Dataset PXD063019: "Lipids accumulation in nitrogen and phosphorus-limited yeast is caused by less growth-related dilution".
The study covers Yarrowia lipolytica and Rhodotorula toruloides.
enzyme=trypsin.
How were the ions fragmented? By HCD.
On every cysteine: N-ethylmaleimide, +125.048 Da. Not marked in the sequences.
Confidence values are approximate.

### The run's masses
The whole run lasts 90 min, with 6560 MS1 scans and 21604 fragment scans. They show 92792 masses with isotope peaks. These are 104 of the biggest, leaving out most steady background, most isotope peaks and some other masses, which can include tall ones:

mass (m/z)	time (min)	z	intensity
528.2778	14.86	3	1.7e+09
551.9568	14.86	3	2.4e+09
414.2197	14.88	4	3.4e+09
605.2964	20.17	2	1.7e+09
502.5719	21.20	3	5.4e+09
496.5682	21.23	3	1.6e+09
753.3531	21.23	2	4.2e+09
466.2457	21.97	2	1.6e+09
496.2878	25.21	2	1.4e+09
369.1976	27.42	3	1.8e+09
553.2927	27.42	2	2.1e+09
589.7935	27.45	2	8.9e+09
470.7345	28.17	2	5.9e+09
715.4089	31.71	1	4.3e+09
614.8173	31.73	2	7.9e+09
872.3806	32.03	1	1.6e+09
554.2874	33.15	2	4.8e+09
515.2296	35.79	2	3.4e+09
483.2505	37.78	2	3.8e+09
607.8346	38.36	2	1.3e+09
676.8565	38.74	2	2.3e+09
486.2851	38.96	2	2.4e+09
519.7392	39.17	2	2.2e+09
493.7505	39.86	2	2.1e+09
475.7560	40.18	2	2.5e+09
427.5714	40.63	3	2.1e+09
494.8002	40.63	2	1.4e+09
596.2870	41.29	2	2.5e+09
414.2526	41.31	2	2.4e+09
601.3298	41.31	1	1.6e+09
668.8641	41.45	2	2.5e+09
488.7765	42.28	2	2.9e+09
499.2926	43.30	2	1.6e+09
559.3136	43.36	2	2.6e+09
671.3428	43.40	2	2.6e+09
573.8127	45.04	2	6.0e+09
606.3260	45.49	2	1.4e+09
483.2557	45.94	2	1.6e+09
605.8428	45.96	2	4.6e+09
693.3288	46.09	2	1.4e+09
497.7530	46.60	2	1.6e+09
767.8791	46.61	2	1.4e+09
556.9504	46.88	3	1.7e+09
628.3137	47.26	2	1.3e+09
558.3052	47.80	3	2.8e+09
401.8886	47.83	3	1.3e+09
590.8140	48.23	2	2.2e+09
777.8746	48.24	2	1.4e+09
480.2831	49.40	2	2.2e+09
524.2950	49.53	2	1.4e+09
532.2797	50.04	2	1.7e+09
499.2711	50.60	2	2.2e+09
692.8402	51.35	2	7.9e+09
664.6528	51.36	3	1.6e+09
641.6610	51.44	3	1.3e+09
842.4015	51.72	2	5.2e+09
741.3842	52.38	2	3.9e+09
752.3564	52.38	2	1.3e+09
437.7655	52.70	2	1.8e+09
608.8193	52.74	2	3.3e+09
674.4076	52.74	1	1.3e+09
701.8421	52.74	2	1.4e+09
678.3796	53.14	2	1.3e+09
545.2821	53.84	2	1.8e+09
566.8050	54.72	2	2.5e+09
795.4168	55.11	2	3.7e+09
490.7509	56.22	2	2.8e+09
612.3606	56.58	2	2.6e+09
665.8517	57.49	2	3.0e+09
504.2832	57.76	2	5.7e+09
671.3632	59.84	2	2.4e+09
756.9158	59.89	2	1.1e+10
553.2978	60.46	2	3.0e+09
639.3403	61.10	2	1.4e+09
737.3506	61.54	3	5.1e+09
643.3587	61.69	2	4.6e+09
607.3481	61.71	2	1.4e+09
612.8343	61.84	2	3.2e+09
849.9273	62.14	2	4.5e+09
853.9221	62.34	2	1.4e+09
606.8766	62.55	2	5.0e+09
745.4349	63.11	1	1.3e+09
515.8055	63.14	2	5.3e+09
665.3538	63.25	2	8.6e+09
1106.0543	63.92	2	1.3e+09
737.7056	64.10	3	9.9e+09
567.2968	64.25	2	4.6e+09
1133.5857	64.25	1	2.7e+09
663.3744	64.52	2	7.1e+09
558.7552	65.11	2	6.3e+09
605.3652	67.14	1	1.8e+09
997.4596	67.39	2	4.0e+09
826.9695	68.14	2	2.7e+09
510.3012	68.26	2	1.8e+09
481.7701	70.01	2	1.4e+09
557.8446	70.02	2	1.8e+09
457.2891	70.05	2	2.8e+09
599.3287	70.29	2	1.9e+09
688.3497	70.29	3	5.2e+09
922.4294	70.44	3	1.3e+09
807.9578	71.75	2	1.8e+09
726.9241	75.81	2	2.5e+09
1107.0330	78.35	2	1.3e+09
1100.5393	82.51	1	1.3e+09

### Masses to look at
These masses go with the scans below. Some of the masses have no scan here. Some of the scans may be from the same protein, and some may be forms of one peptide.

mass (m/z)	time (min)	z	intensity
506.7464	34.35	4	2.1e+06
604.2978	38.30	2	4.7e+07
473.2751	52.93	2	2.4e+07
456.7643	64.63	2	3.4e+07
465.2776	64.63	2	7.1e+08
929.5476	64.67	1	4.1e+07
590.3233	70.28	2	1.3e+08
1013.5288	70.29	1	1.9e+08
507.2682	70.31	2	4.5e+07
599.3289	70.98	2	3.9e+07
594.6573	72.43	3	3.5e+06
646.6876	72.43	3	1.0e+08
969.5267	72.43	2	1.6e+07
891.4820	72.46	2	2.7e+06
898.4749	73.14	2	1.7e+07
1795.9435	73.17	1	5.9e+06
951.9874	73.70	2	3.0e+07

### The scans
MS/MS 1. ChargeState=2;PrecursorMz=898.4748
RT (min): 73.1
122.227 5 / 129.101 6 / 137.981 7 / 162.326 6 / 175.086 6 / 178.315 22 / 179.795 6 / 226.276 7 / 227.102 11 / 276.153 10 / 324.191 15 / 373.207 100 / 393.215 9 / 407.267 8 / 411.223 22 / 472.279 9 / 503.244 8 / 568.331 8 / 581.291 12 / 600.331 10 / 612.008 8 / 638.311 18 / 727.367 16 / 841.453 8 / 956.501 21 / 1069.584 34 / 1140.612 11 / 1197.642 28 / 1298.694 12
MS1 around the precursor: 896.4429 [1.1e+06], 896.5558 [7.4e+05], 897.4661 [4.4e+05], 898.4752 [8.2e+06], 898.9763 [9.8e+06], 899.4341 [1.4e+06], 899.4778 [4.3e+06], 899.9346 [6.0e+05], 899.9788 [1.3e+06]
Assignment: (pyro)-QIVSSTGALDLQQVPEK
ID confidence: firm, 99%
Protein: Dihydrolipoyl dehydrogenase (AAT19DRAFT_10040, A0A2T0A1Q7)
What each peak is:
276.15 y2
373.21 y3
472.28 y4
600.33 y5
956.50 y8
1069.58 y9
1140.61 y10
1197.64 y11
1298.69 y12
324.19 b3
411.22 b4
727.37 b8
129.10 y1-H2O
393.22 b4-H2O
581.29 b6-H2O
638.31 b7-H2O
227.10 internal-PE

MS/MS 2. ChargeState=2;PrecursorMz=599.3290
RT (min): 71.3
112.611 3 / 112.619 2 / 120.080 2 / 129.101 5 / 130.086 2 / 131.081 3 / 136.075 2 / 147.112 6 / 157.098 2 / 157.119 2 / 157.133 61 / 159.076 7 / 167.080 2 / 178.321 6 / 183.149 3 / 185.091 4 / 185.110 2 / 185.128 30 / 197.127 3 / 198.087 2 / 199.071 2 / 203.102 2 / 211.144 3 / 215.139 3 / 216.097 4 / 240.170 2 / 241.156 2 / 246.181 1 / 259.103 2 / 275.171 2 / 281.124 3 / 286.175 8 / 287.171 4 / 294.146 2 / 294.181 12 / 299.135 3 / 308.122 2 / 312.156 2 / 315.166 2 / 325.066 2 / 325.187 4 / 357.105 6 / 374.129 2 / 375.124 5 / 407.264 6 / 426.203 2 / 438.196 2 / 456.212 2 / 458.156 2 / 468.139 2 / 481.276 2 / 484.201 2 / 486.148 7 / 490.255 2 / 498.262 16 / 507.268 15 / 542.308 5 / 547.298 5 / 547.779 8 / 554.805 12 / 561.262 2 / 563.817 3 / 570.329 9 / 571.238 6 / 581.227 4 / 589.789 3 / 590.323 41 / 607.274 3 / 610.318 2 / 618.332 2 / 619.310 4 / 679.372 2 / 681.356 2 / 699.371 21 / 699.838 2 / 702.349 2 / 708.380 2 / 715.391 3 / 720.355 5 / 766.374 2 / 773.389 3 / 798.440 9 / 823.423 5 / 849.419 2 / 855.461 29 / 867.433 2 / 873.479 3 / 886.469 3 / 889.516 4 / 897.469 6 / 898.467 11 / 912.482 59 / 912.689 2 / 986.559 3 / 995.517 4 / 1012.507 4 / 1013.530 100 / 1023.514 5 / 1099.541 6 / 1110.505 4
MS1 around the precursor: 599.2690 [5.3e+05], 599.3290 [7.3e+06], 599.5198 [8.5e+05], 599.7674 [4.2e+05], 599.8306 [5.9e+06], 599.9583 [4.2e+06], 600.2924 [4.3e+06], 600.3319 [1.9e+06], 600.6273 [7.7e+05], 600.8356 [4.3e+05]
Assignment: ALTGGVEYLFK
ID confidence: firm, 99%
Protein: Dihydrolipoyl dehydrogenase (AAT19DRAFT_10040, A0A2T0A1Q7)
What each peak is:
147.11 y1
294.18 y2
407.26 y3
570.33 y4
699.37 y5
798.44 y6
855.46 y7
912.48 y8
1013.53 y9
507.27 y9^2+
185.13 b2
286.18 b3
129.10 y1-H2O
130.09 y1-NH3
681.36 y5-H2O
995.52 y9-H2O
498.26 y9-H2O^2+
554.81 y10-H2O^2+
325.19 b4-H2O
481.28 b6-H2O
610.32 b7-H2O
773.39 b8-H2O
886.47 b9-H2O
157.13 a2
590.32 precursor-H2O^2+
131.08 internal-TG-CO
157.10 internal-GV
159.08 internal-TG
197.13 internal-LT-H2O
198.09 internal-TGG-H2O
215.14 internal-LT
216.10 internal-TGG
315.17 internal-TGGV
120.08 immonium F
136.08 immonium Y

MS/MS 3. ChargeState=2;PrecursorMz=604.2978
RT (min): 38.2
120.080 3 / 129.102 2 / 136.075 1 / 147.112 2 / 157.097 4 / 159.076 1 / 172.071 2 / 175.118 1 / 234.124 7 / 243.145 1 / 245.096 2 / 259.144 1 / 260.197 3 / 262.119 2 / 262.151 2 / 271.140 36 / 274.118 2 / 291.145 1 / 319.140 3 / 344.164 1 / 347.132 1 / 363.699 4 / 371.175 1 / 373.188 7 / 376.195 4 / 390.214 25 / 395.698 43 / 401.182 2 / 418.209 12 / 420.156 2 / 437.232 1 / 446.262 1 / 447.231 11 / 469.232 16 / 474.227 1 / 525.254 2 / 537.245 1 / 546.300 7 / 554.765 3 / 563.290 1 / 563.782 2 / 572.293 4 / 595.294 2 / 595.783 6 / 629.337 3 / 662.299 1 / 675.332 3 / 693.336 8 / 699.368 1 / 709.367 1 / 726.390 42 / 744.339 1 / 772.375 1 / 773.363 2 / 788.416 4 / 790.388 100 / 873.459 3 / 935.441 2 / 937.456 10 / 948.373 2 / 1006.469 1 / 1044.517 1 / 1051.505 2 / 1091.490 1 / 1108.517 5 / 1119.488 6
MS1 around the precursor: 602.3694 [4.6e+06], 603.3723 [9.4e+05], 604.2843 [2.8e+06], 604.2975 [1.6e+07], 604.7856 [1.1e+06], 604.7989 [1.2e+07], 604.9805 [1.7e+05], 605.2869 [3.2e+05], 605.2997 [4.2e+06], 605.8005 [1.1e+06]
Assignment: VGNFPM(ox)VANSR
ID confidence: firm, 99%
Protein: Dihydrolipoyl dehydrogenase (AAT19DRAFT_10040, A0A2T0A1Q7)
What each peak is:
175.12 y1
262.15 y2
376.20 y3
447.23 y4
546.30 y5
693.34 y6
790.39 y7
395.70 y7^2+
937.46 y8
469.23 y8^2+
1051.51 y9
1108.52 y10
554.77 y10^2+
157.10 b2
271.14 b3
418.21 b4
662.30 b6
629.34 y6-CH4SO
675.33 y6-H2O
726.39 y7-CH4SO
772.38 y7-H2O
773.36 y7-NH3
363.70 y7-CH4SO^2+
873.46 y8-CH4SO
437.23 y8-CH4SO^2+
1044.52 y10-CH4SO
1091.49 y10-NH3
401.18 b4-NH3
744.34 b7-NH3
129.10 a2
243.15 a3
390.21 a4
595.29 precursor-H2O^2+
595.78 precursor-NH3^2+
172.07 internal-GN
234.12 internal-NF-CO
245.10 internal-PM(ox)
262.12 internal-NF
319.14 internal-GNF
344.16 internal-PM(ox)V
120.08 immonium F

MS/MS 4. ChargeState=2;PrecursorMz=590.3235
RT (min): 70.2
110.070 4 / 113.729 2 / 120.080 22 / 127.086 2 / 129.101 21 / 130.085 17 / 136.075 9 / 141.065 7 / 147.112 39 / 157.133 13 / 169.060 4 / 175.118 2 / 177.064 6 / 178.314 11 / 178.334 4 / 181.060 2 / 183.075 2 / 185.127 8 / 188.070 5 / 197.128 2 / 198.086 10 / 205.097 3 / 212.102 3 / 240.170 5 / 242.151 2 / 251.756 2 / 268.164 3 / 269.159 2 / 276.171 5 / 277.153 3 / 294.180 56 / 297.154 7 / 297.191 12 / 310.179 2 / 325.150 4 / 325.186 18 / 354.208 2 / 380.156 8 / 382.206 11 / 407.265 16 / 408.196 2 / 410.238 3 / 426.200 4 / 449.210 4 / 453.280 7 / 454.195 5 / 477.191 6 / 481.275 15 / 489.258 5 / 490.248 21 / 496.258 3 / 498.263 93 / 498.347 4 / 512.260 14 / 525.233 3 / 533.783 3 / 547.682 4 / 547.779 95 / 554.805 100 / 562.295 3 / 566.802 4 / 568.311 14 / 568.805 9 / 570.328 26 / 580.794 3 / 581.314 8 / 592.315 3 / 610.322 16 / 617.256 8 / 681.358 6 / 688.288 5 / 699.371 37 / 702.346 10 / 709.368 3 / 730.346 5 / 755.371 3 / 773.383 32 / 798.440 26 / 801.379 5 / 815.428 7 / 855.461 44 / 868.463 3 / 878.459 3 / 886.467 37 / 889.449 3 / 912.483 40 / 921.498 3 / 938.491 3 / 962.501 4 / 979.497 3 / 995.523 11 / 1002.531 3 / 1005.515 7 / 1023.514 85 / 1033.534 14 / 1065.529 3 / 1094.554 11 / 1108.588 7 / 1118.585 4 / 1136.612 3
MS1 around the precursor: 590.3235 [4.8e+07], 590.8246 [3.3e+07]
Relative to scan 2, the neutral mass is about 18.01 Da lighter. Shared peaks include scan 2's y1, y2, y3, y4, y5, y6, y7 and y8. Shifted by that mass, divided by the ion's charge: scan 2's b3 to 268.16, y9 to 995.52, y9^2+ to 498.26.
Assignment: ALT(-h2o)GGVEYLFK
ID confidence: good, 90%
Protein: Dihydrolipoyl dehydrogenase (AAT19DRAFT_10040, A0A2T0A1Q7)
What each peak is:
147.11 y1
294.18 y2
407.27 y3
570.33 y4
699.37 y5
798.44 y6
855.46 y7
912.48 y8
995.52 y9
498.26 y9^2+
554.81 y10^2+
185.13 b2
268.16 b3
325.19 b4
382.21 b5
481.28 b6
610.32 b7
773.38 b8
886.47 b9
1033.53 b10
129.10 y1-H2O
130.09 y1-NH3
276.17 y2-H2O
277.15 y2-NH3
681.36 y5-H2O
489.26 y9-H2O^2+
592.32 b7-H2O
755.37 b8-H2O
868.46 b9-H2O
157.13 a2
240.17 a3
297.19 a4
453.28 a6
581.31 precursor-H2O^2+
141.07 internal-T(-h2o)G
197.13 internal-LT(-h2o)
198.09 internal-T(-h2o)GG
297.15 internal-T(-h2o)GGV
120.08 immonium F
136.08 immonium Y

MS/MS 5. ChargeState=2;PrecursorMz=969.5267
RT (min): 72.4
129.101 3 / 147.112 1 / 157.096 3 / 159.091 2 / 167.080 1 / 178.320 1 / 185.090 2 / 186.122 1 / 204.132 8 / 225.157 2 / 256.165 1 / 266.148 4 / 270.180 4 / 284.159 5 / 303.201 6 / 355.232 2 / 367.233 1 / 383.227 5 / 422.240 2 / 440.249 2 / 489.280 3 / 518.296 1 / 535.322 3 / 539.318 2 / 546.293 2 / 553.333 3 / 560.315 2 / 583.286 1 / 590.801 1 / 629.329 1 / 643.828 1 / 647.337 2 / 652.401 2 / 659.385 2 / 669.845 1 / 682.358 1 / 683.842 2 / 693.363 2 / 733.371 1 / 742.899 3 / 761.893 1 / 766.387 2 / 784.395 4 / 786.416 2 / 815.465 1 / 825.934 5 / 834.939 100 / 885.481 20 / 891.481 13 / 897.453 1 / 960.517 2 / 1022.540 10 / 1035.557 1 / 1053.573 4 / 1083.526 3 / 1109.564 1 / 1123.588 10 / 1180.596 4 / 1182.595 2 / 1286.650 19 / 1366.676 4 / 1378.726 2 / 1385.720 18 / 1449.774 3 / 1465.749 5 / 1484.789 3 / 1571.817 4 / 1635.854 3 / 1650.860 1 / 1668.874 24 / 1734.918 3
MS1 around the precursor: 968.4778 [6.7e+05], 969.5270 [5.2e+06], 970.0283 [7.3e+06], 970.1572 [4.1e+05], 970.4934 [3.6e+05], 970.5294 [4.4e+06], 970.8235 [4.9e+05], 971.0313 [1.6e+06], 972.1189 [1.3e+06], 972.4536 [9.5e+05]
Assignment: GVIPSVVYTHPEVAWVGK
ID confidence: firm, 99%
Protein: Dihydrolipoyl dehydrogenase (AAT19DRAFT_10040, A0A2T0A1Q7)
What each peak is:
147.11 y1
204.13 y2
303.20 y3
489.28 y4
560.32 y5
659.39 y6
885.48 y8
1022.54 y9
1123.59 y10
1286.65 y11
643.83 y11^2+
1385.72 y12
693.36 y12^2+
1484.79 y13
742.90 y13^2+
1571.82 y14
786.42 y14^2+
1668.87 y15
834.94 y15^2+
891.48 y16^2+
157.10 b2
270.18 b3
367.23 b4
553.33 b6
652.40 b7
815.47 b8
1053.57 b10
1378.73 b13
1449.77 b14
1635.85 b15
1734.92 b16
186.12 y2-H2O
1650.86 y15-H2O
825.93 y15-H2O^2+
535.32 b6-H2O
1035.56 b10-H2O
129.10 a2
960.52 precursor-H2O^2+
167.08 internal-PS-H2O
185.09 internal-PS
266.15 internal-PSV-H2O
284.16 internal-PSV
383.23 internal-PSVV
546.29 internal-PSVVY
583.29 internal-PEVAW
647.34 internal-PSVVYT
682.36 internal-PEVAWV
159.09 immonium W

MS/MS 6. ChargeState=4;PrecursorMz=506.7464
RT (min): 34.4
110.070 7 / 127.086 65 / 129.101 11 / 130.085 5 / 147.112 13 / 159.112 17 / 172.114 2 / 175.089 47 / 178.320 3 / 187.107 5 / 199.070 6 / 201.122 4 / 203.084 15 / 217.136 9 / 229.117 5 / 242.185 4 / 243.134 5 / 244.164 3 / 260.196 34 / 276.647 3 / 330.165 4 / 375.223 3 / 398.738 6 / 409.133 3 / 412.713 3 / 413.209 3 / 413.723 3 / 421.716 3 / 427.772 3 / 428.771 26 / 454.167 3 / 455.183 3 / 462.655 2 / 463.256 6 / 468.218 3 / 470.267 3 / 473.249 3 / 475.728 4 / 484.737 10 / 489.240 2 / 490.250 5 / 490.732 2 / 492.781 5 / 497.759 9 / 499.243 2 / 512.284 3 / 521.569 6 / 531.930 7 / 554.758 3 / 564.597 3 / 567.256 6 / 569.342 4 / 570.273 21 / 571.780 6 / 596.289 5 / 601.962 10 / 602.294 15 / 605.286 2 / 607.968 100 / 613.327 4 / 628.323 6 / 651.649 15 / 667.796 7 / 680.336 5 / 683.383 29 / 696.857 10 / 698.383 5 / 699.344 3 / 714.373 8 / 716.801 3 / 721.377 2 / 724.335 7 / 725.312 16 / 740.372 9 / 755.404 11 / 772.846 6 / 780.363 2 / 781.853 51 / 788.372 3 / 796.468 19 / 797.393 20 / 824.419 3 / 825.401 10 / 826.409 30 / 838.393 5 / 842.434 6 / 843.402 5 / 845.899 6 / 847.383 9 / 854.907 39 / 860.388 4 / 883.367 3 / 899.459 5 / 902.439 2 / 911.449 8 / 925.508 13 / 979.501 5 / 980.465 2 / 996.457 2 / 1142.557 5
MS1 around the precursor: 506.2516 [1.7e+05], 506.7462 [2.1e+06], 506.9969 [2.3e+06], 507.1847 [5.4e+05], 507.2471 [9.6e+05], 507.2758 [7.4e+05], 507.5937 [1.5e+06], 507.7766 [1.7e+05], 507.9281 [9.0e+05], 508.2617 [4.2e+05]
Assignment: AMLN(deam)NSHIYHQTTHDLK
ID confidence: good, 90%
Lower-ranked matches: AMLNN(deam)SHIYHQTTHDLK [speculative, 5%]
Same sequence; the site is what is uncertain.
Protein: Dihydrolipoyl dehydrogenase (AAT19DRAFT_10040, A0A2T0A1Q7)
What each peak is (top candidate):
147.11 y1
260.20 y2
375.22 y3
512.28 y4
613.33 y5
714.37 y6
842.43 y7
421.72 y7^2+
979.50 y8
490.25 y8^2+
1142.56 y9
571.78 y9^2+
628.32 y10^2+
696.86 y11^2+
740.37 y12^2+
797.39 y13^2+
531.93 y13^3+
854.91 y14^2+
570.27 y14^3+
911.45 y15^2+
607.97 y15^3+
651.65 y16^3+
203.08 b2
129.10 y1-H2O
130.09 y1-NH3
242.19 y2-H2O
824.42 y7-H2O
825.40 y7-NH3
412.71 y7-H2O^2+
413.21 y7-NH3^2+
788.37 y13-H2O^2+
845.90 y14-H2O^2+
902.44 y15-H2O^2+
175.09 a2
201.12 internal-LN(deam)-CO
229.12 internal-LN(deam)
454.17 internal-N(deam)NSH
468.22 internal-HQTT
110.07 immonium H

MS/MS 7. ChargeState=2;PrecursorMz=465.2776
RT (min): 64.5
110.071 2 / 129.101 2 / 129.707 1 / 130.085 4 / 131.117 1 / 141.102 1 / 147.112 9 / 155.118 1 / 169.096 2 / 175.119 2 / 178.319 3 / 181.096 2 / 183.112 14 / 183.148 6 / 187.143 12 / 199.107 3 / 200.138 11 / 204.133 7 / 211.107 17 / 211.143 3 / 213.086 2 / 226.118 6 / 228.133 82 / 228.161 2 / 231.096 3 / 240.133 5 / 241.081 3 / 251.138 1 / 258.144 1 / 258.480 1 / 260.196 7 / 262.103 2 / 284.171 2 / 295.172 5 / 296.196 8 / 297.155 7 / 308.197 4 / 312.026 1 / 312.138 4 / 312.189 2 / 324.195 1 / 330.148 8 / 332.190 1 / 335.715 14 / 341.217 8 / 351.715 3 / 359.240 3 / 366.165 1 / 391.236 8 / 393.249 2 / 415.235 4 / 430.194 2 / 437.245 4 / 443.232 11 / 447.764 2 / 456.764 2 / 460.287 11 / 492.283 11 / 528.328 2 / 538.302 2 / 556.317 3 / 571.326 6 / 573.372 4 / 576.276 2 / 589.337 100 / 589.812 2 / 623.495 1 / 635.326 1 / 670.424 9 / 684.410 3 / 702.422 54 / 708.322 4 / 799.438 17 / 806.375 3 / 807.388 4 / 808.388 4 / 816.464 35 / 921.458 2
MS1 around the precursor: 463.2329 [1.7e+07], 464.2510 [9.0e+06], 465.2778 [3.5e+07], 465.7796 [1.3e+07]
Assignment: LNLPTMLK
ID confidence: firm, 99%
Protein: Dihydrolipoyl dehydrogenase (AAT19DRAFT_10040, A0A2T0A1Q7)
What each peak is:
147.11 y1
260.20 y2
391.24 y3
492.28 y4
589.34 y5
295.17 y5^2+
702.42 y6
351.72 y6^2+
816.46 y7
228.13 b2
341.22 b3
129.10 y1-H2O
130.09 y1-NH3
571.33 y5-H2O
684.41 y6-H2O
799.44 y7-NH3
211.11 b2-NH3
324.20 b3-NH3
200.14 a2
456.76 precursor-NH3^2+
181.10 internal-PT-H2O
183.15 internal-LP-CO
199.11 internal-PT
211.14 internal-LP
312.14 internal-PTM-H2O
312.19 internal-LPT
330.15 internal-PTM
443.23 internal-LPTM

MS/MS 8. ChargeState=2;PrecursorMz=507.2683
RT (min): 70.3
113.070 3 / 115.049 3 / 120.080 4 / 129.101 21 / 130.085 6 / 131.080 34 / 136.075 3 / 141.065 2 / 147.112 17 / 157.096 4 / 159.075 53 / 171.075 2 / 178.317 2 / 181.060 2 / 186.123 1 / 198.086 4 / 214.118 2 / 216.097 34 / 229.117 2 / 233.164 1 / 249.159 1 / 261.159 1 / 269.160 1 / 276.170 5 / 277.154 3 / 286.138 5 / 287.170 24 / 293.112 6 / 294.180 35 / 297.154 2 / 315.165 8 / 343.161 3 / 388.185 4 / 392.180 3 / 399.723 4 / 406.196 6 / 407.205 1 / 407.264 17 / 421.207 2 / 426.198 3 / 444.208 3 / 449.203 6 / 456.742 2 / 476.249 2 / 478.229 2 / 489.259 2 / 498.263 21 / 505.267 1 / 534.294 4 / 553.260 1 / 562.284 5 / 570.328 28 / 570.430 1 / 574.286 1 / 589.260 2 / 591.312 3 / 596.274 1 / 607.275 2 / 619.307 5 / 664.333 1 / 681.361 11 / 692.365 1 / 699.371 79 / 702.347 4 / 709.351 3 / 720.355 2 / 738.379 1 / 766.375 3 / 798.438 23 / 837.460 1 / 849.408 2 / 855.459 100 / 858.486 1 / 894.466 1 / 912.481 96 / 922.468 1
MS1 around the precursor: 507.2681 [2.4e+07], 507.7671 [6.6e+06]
Compared with scan 2, the neutral mass is about 184.12 Da lighter. Shared peaks include that scan's y1, y2, y3, y4, y5, y6, y7 and y8.
Assignment: TGGVEYLFK
ID confidence: firm, 99%
Protein: Dihydrolipoyl dehydrogenase (AAT19DRAFT_10040, A0A2T0A1Q7)
What each peak is:
147.11 y1
294.18 y2
407.26 y3
570.33 y4
699.37 y5
798.44 y6
399.72 y6^2+
855.46 y7
912.48 y8
456.74 y8^2+
159.08 b2
216.10 b3
315.17 b4
444.21 b5
607.28 b6
720.36 b7
129.10 y1-H2O
130.09 y1-NH3
276.17 y2-H2O
277.15 y2-NH3
681.36 y5-H2O
894.47 y8-H2O
141.07 b2-H2O
198.09 b3-H2O
297.15 b4-H2O
426.20 b5-H2O
589.26 b6-H2O
702.35 b7-H2O
849.41 b8-H2O
131.08 a2
287.17 a4
692.37 a7
498.26 precursor-H2O^2+
115.05 internal-GG
157.10 internal-GV
214.12 internal-GGV
229.12 internal-VE
233.16 internal-LF-CO
261.16 internal-LF
286.14 internal-GVE
293.11 internal-EY
343.16 internal-GGVE
388.19 internal-EYL-H2O
392.18 internal-VEY
406.20 internal-EYL
449.20 internal-GVEY
505.27 internal-VEYL
120.08 immonium F
136.08 immonium Y

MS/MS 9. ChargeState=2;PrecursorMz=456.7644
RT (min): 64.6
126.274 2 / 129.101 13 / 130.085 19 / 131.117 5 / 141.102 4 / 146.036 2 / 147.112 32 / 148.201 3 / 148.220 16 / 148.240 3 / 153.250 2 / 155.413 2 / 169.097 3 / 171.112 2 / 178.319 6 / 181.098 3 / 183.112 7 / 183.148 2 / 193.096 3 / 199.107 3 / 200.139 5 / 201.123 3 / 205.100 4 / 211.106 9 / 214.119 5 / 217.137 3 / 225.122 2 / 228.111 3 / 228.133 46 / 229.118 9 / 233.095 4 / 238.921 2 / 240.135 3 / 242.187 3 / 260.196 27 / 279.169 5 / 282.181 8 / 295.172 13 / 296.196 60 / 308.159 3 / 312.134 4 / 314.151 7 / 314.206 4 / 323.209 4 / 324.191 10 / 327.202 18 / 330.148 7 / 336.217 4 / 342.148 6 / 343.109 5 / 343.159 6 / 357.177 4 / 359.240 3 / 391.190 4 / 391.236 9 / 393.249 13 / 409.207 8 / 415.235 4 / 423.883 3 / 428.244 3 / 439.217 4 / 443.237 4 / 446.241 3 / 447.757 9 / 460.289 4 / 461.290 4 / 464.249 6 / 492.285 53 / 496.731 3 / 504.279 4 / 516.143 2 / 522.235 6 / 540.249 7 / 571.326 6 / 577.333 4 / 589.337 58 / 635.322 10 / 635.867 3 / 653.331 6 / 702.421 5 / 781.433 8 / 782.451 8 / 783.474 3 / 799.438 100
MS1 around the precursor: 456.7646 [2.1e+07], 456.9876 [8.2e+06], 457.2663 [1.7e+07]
Against scan 7, this peptide measures about 17.03 Da lighter. The peaks in common include scan 7's y1, y2, y3, y4, y5, y5^2+ and y6. Moved by the same mass: scan 7's b2 to 211.11, b3 to 324.19, y7 to 799.44.
Assignment: LN(-nh3)LPTMLK
ID confidence: fair, 70%
Protein: Dihydrolipoyl dehydrogenase (AAT19DRAFT_10040, A0A2T0A1Q7), if the peptide is right
What each peak is:
147.11 y1
260.20 y2
391.24 y3
492.29 y4
589.34 y5
295.17 y5^2+
702.42 y6
799.44 y7
211.11 b2
324.19 b3
653.33 b6
129.10 y1-H2O
130.09 y1-NH3
242.19 y2-H2O
571.33 y5-H2O
781.43 y7-H2O
193.10 b2-H2O
504.28 b5-H2O
635.32 b6-H2O
183.11 a2
296.20 a3
447.76 precursor-H2O^2+
171.11 internal-PT-CO
181.10 internal-PT-H2O
199.11 internal-PT
205.10 internal-TM-CO
233.10 internal-TM
308.16 internal-N(-nh3)LP
330.15 internal-PTM
409.21 internal-N(-nh3)LPT

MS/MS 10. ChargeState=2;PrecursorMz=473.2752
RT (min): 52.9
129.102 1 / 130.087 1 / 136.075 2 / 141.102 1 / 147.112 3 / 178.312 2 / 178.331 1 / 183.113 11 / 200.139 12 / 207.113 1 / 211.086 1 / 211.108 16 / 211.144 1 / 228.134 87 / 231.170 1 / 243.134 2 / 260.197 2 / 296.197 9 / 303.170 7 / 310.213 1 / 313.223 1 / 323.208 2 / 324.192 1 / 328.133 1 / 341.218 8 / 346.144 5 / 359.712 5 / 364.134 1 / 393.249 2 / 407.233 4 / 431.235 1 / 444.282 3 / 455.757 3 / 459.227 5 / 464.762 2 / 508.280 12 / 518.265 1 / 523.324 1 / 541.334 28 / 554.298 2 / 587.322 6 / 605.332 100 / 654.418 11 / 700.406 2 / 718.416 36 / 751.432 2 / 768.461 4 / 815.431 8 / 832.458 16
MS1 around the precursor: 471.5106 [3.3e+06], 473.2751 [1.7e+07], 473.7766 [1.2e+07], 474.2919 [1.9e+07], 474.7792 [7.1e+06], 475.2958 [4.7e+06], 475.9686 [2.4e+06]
Compared with scan 7, the neutral mass is about 16.00 Da heavier. The peaks in common include scan 7's b2, b3, y1 and y2. Moved by the same mass, divided by the ion's charge: that scan's y3 to 407.23, y4 to 508.28, y5 to 605.33, y5^2+ to 303.17, y6 to 718.42.
Assignment: LNLPTM(ox)LK
ID confidence: firm, 99%
Protein: Dihydrolipoyl dehydrogenase (AAT19DRAFT_10040, A0A2T0A1Q7)
What each peak is:
147.11 y1
260.20 y2
407.23 y3
508.28 y4
605.33 y5
303.17 y5^2+
718.42 y6
359.71 y6^2+
832.46 y7
228.13 b2
341.22 b3
129.10 y1-H2O
130.09 y1-NH3
444.28 y4-CH4SO
541.33 y5-CH4SO
587.32 y5-H2O
654.42 y6-CH4SO
700.41 y6-H2O
768.46 y7-CH4SO
815.43 y7-NH3
211.11 b2-NH3
323.21 b3-H2O
324.19 b3-NH3
200.14 a2
313.22 a3
464.76 precursor-NH3^2+
211.14 internal-LP
328.13 internal-PTM(ox)-H2O
346.14 internal-PTM(ox)
459.23 internal-LPTM(ox)

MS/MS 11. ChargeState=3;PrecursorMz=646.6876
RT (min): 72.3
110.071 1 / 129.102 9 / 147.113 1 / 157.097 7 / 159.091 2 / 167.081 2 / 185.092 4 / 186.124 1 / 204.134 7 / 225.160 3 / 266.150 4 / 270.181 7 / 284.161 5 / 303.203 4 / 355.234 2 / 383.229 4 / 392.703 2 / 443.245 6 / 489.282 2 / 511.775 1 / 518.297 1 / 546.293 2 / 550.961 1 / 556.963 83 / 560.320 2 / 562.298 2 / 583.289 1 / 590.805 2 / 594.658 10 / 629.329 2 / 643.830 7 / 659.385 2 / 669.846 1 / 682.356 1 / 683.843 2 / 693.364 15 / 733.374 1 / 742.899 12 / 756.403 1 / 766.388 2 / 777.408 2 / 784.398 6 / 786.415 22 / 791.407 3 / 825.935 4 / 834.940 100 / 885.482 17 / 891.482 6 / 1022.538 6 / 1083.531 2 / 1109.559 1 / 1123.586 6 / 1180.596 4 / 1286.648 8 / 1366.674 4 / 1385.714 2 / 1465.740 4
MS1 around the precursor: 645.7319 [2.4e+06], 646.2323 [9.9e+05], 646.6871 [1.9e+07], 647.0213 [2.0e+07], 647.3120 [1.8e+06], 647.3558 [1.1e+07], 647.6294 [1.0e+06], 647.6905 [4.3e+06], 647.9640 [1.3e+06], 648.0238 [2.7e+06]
Same neutral mass as scan 5, at another charge and at about the same time. Shared peaks include scan 5's y11, y11^2+, y12, y12^2+, y13^2+, y14^2+, y15^2+ and y16^2+.
Assignment: GVIPSVVYTHPEVAWVGK
ID confidence: firm, 99%
Protein: Dihydrolipoyl dehydrogenase (AAT19DRAFT_10040, A0A2T0A1Q7)
What each peak is:
147.11 y1
204.13 y2
303.20 y3
489.28 y4
560.32 y5
659.39 y6
885.48 y8
443.25 y8^2+
1022.54 y9
511.78 y9^2+
1123.59 y10
562.30 y10^2+
1286.65 y11
643.83 y11^2+
1385.71 y12
693.36 y12^2+
742.90 y13^2+
786.42 y14^2+
834.94 y15^2+
556.96 y15^3+
891.48 y16^2+
594.66 y16^3+
157.10 b2
270.18 b3
186.12 y2-H2O
777.41 y14-H2O^2+
825.94 y15-H2O^2+
129.10 a2
167.08 internal-PS-H2O
185.09 internal-PS
266.15 internal-PSV-H2O
284.16 internal-PSV
383.23 internal-PSVV
546.29 internal-PSVVY
583.29 internal-PEVAW
682.36 internal-PEVAWV
110.07 immonium H
159.09 immonium W

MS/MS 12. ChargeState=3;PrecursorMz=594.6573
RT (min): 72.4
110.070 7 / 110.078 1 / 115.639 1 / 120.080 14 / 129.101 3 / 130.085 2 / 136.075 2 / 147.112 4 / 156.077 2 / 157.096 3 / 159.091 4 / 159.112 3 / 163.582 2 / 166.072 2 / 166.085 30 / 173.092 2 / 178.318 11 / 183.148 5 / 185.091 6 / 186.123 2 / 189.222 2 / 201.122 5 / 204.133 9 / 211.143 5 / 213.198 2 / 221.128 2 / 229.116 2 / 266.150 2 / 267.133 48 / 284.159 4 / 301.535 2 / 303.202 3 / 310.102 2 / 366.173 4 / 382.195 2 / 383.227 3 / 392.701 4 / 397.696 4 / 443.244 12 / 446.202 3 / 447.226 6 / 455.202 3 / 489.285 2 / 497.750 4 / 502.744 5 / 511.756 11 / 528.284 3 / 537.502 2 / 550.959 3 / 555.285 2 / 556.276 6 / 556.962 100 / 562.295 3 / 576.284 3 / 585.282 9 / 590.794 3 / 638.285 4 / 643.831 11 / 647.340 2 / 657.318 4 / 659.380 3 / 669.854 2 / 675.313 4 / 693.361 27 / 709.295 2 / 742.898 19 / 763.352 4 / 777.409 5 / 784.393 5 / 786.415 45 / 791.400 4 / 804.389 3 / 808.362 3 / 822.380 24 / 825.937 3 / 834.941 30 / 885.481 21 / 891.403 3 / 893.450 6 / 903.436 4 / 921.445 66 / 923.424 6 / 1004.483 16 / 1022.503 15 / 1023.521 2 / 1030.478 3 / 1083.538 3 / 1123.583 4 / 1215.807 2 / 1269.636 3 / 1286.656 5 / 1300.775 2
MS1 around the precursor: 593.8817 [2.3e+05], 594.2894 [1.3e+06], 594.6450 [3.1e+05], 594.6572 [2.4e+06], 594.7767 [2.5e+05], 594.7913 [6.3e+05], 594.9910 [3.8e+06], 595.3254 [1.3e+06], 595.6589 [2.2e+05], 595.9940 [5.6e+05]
Relative to scan 5, the neutral mass is about 156.09 Da lighter. The two peak together, so the shorter may have broken off the longer in the ion source. Recurring here: that scan's y4, y8, y11, y11^2+, y12^2+, y13^2+, y14^2+ and y15^2+. Moved by the same mass: that scan's b4 to 211.14 (b2 here), b8 to 659.38 (b6 here).
Assignment: IPSVVYTHPEVAWVGK
ID confidence: firm, 99%
Protein: Dihydrolipoyl dehydrogenase (AAT19DRAFT_10040, A0A2T0A1Q7)
What each peak is:
147.11 y1
204.13 y2
303.20 y3
489.29 y4
885.48 y8
443.24 y8^2+
1286.66 y11
643.83 y11^2+
693.36 y12^2+
742.90 y13^2+
786.42 y14^2+
834.94 y15^2+
556.96 y15^3+
211.14 b2
659.38 b6
1123.58 b10
562.30 b10^2+
647.34 b12^2+
129.10 y1-H2O
130.09 y1-NH3
186.12 y2-H2O
1269.64 y11-NH3
777.41 y14-H2O^2+
825.94 y15-H2O^2+
183.15 a2
266.15 internal-PSV-H2O
284.16 internal-PSV
383.23 internal-PSVV
110.07 immonium H
136.08 immonium Y
159.09 immonium W

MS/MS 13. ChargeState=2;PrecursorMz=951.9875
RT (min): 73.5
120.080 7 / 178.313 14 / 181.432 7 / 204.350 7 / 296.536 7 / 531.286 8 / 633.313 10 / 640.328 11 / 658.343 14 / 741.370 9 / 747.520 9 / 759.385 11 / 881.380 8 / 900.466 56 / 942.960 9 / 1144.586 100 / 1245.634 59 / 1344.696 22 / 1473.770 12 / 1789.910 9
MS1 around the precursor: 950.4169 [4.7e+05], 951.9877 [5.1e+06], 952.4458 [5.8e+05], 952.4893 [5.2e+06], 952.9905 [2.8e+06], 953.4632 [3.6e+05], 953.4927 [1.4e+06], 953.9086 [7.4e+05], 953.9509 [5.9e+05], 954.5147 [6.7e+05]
Assignment: IATGSEVTPFPGIEIDEK
ID confidence: good, 90%
Protein: Dihydrolipoyl dehydrogenase (AAT19DRAFT_10040, A0A2T0A1Q7)
What each peak is:
633.31 y5
900.47 y8
1144.59 y10
1245.63 y11
1344.70 y12
1473.77 y13
1789.91 y17
658.34 b7
759.39 b8
640.33 b7-H2O
741.37 b8-H2O
120.08 immonium F

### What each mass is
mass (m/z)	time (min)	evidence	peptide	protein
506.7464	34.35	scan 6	AMLN(deam)NSHIYHQTTHDLK (site uncertain)	Dihydrolipoyl dehydrogenase (A0A2T0A1Q7)
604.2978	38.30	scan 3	VGNFPM(ox)VANSR	Dihydrolipoyl dehydrogenase (A0A2T0A1Q7)
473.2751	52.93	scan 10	LNLPTM(ox)LK	Dihydrolipoyl dehydrogenase (A0A2T0A1Q7)
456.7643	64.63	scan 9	LN(-nh3)LPTMLK (uncertain)	Dihydrolipoyl dehydrogenase (A0A2T0A1Q7), if the peptide is right
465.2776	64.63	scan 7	LNLPTMLK	Dihydrolipoyl dehydrogenase (A0A2T0A1Q7)
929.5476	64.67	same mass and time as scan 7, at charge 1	LNLPTMLK	Dihydrolipoyl dehydrogenase (A0A2T0A1Q7)
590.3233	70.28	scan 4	ALT(-h2o)GGVEYLFK	Dihydrolipoyl dehydrogenase (A0A2T0A1Q7)
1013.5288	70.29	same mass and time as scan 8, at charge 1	TGGVEYLFK	Dihydrolipoyl dehydrogenase (A0A2T0A1Q7)
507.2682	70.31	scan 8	TGGVEYLFK	Dihydrolipoyl dehydrogenase (A0A2T0A1Q7)
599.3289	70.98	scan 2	ALTGGVEYLFK	Dihydrolipoyl dehydrogenase (A0A2T0A1Q7)
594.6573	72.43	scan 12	IPSVVYTHPEVAWVGK	Dihydrolipoyl dehydrogenase (A0A2T0A1Q7)
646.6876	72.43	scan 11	GVIPSVVYTHPEVAWVGK	Dihydrolipoyl dehydrogenase (A0A2T0A1Q7)
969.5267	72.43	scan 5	GVIPSVVYTHPEVAWVGK	Dihydrolipoyl dehydrogenase (A0A2T0A1Q7)
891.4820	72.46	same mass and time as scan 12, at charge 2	IPSVVYTHPEVAWVGK	Dihydrolipoyl dehydrogenase (A0A2T0A1Q7)
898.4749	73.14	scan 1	(pyro)-QIVSSTGALDLQQVPEK	Dihydrolipoyl dehydrogenase (A0A2T0A1Q7)
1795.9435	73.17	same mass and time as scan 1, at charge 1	(pyro)-QIVSSTGALDLQQVPEK	Dihydrolipoyl dehydrogenase (A0A2T0A1Q7)
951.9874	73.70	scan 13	IATGSEVTPFPGIEIDEK	Dihydrolipoyl dehydrogenase (A0A2T0A1Q7)

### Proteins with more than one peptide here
- Scans 1, 2, 3, 4, 5, 6, 7, 8, 10, 11, 12 and 13: 9 peptides of Dihydrolipoyl dehydrogenase (AAT19DRAFT_10040, A0A2T0A1Q7). These scans cover residues 85-101, 112-119, 127-137, 175-209, 380-397 and 411-421 of its 502 residues. Scan 9 may belong here too.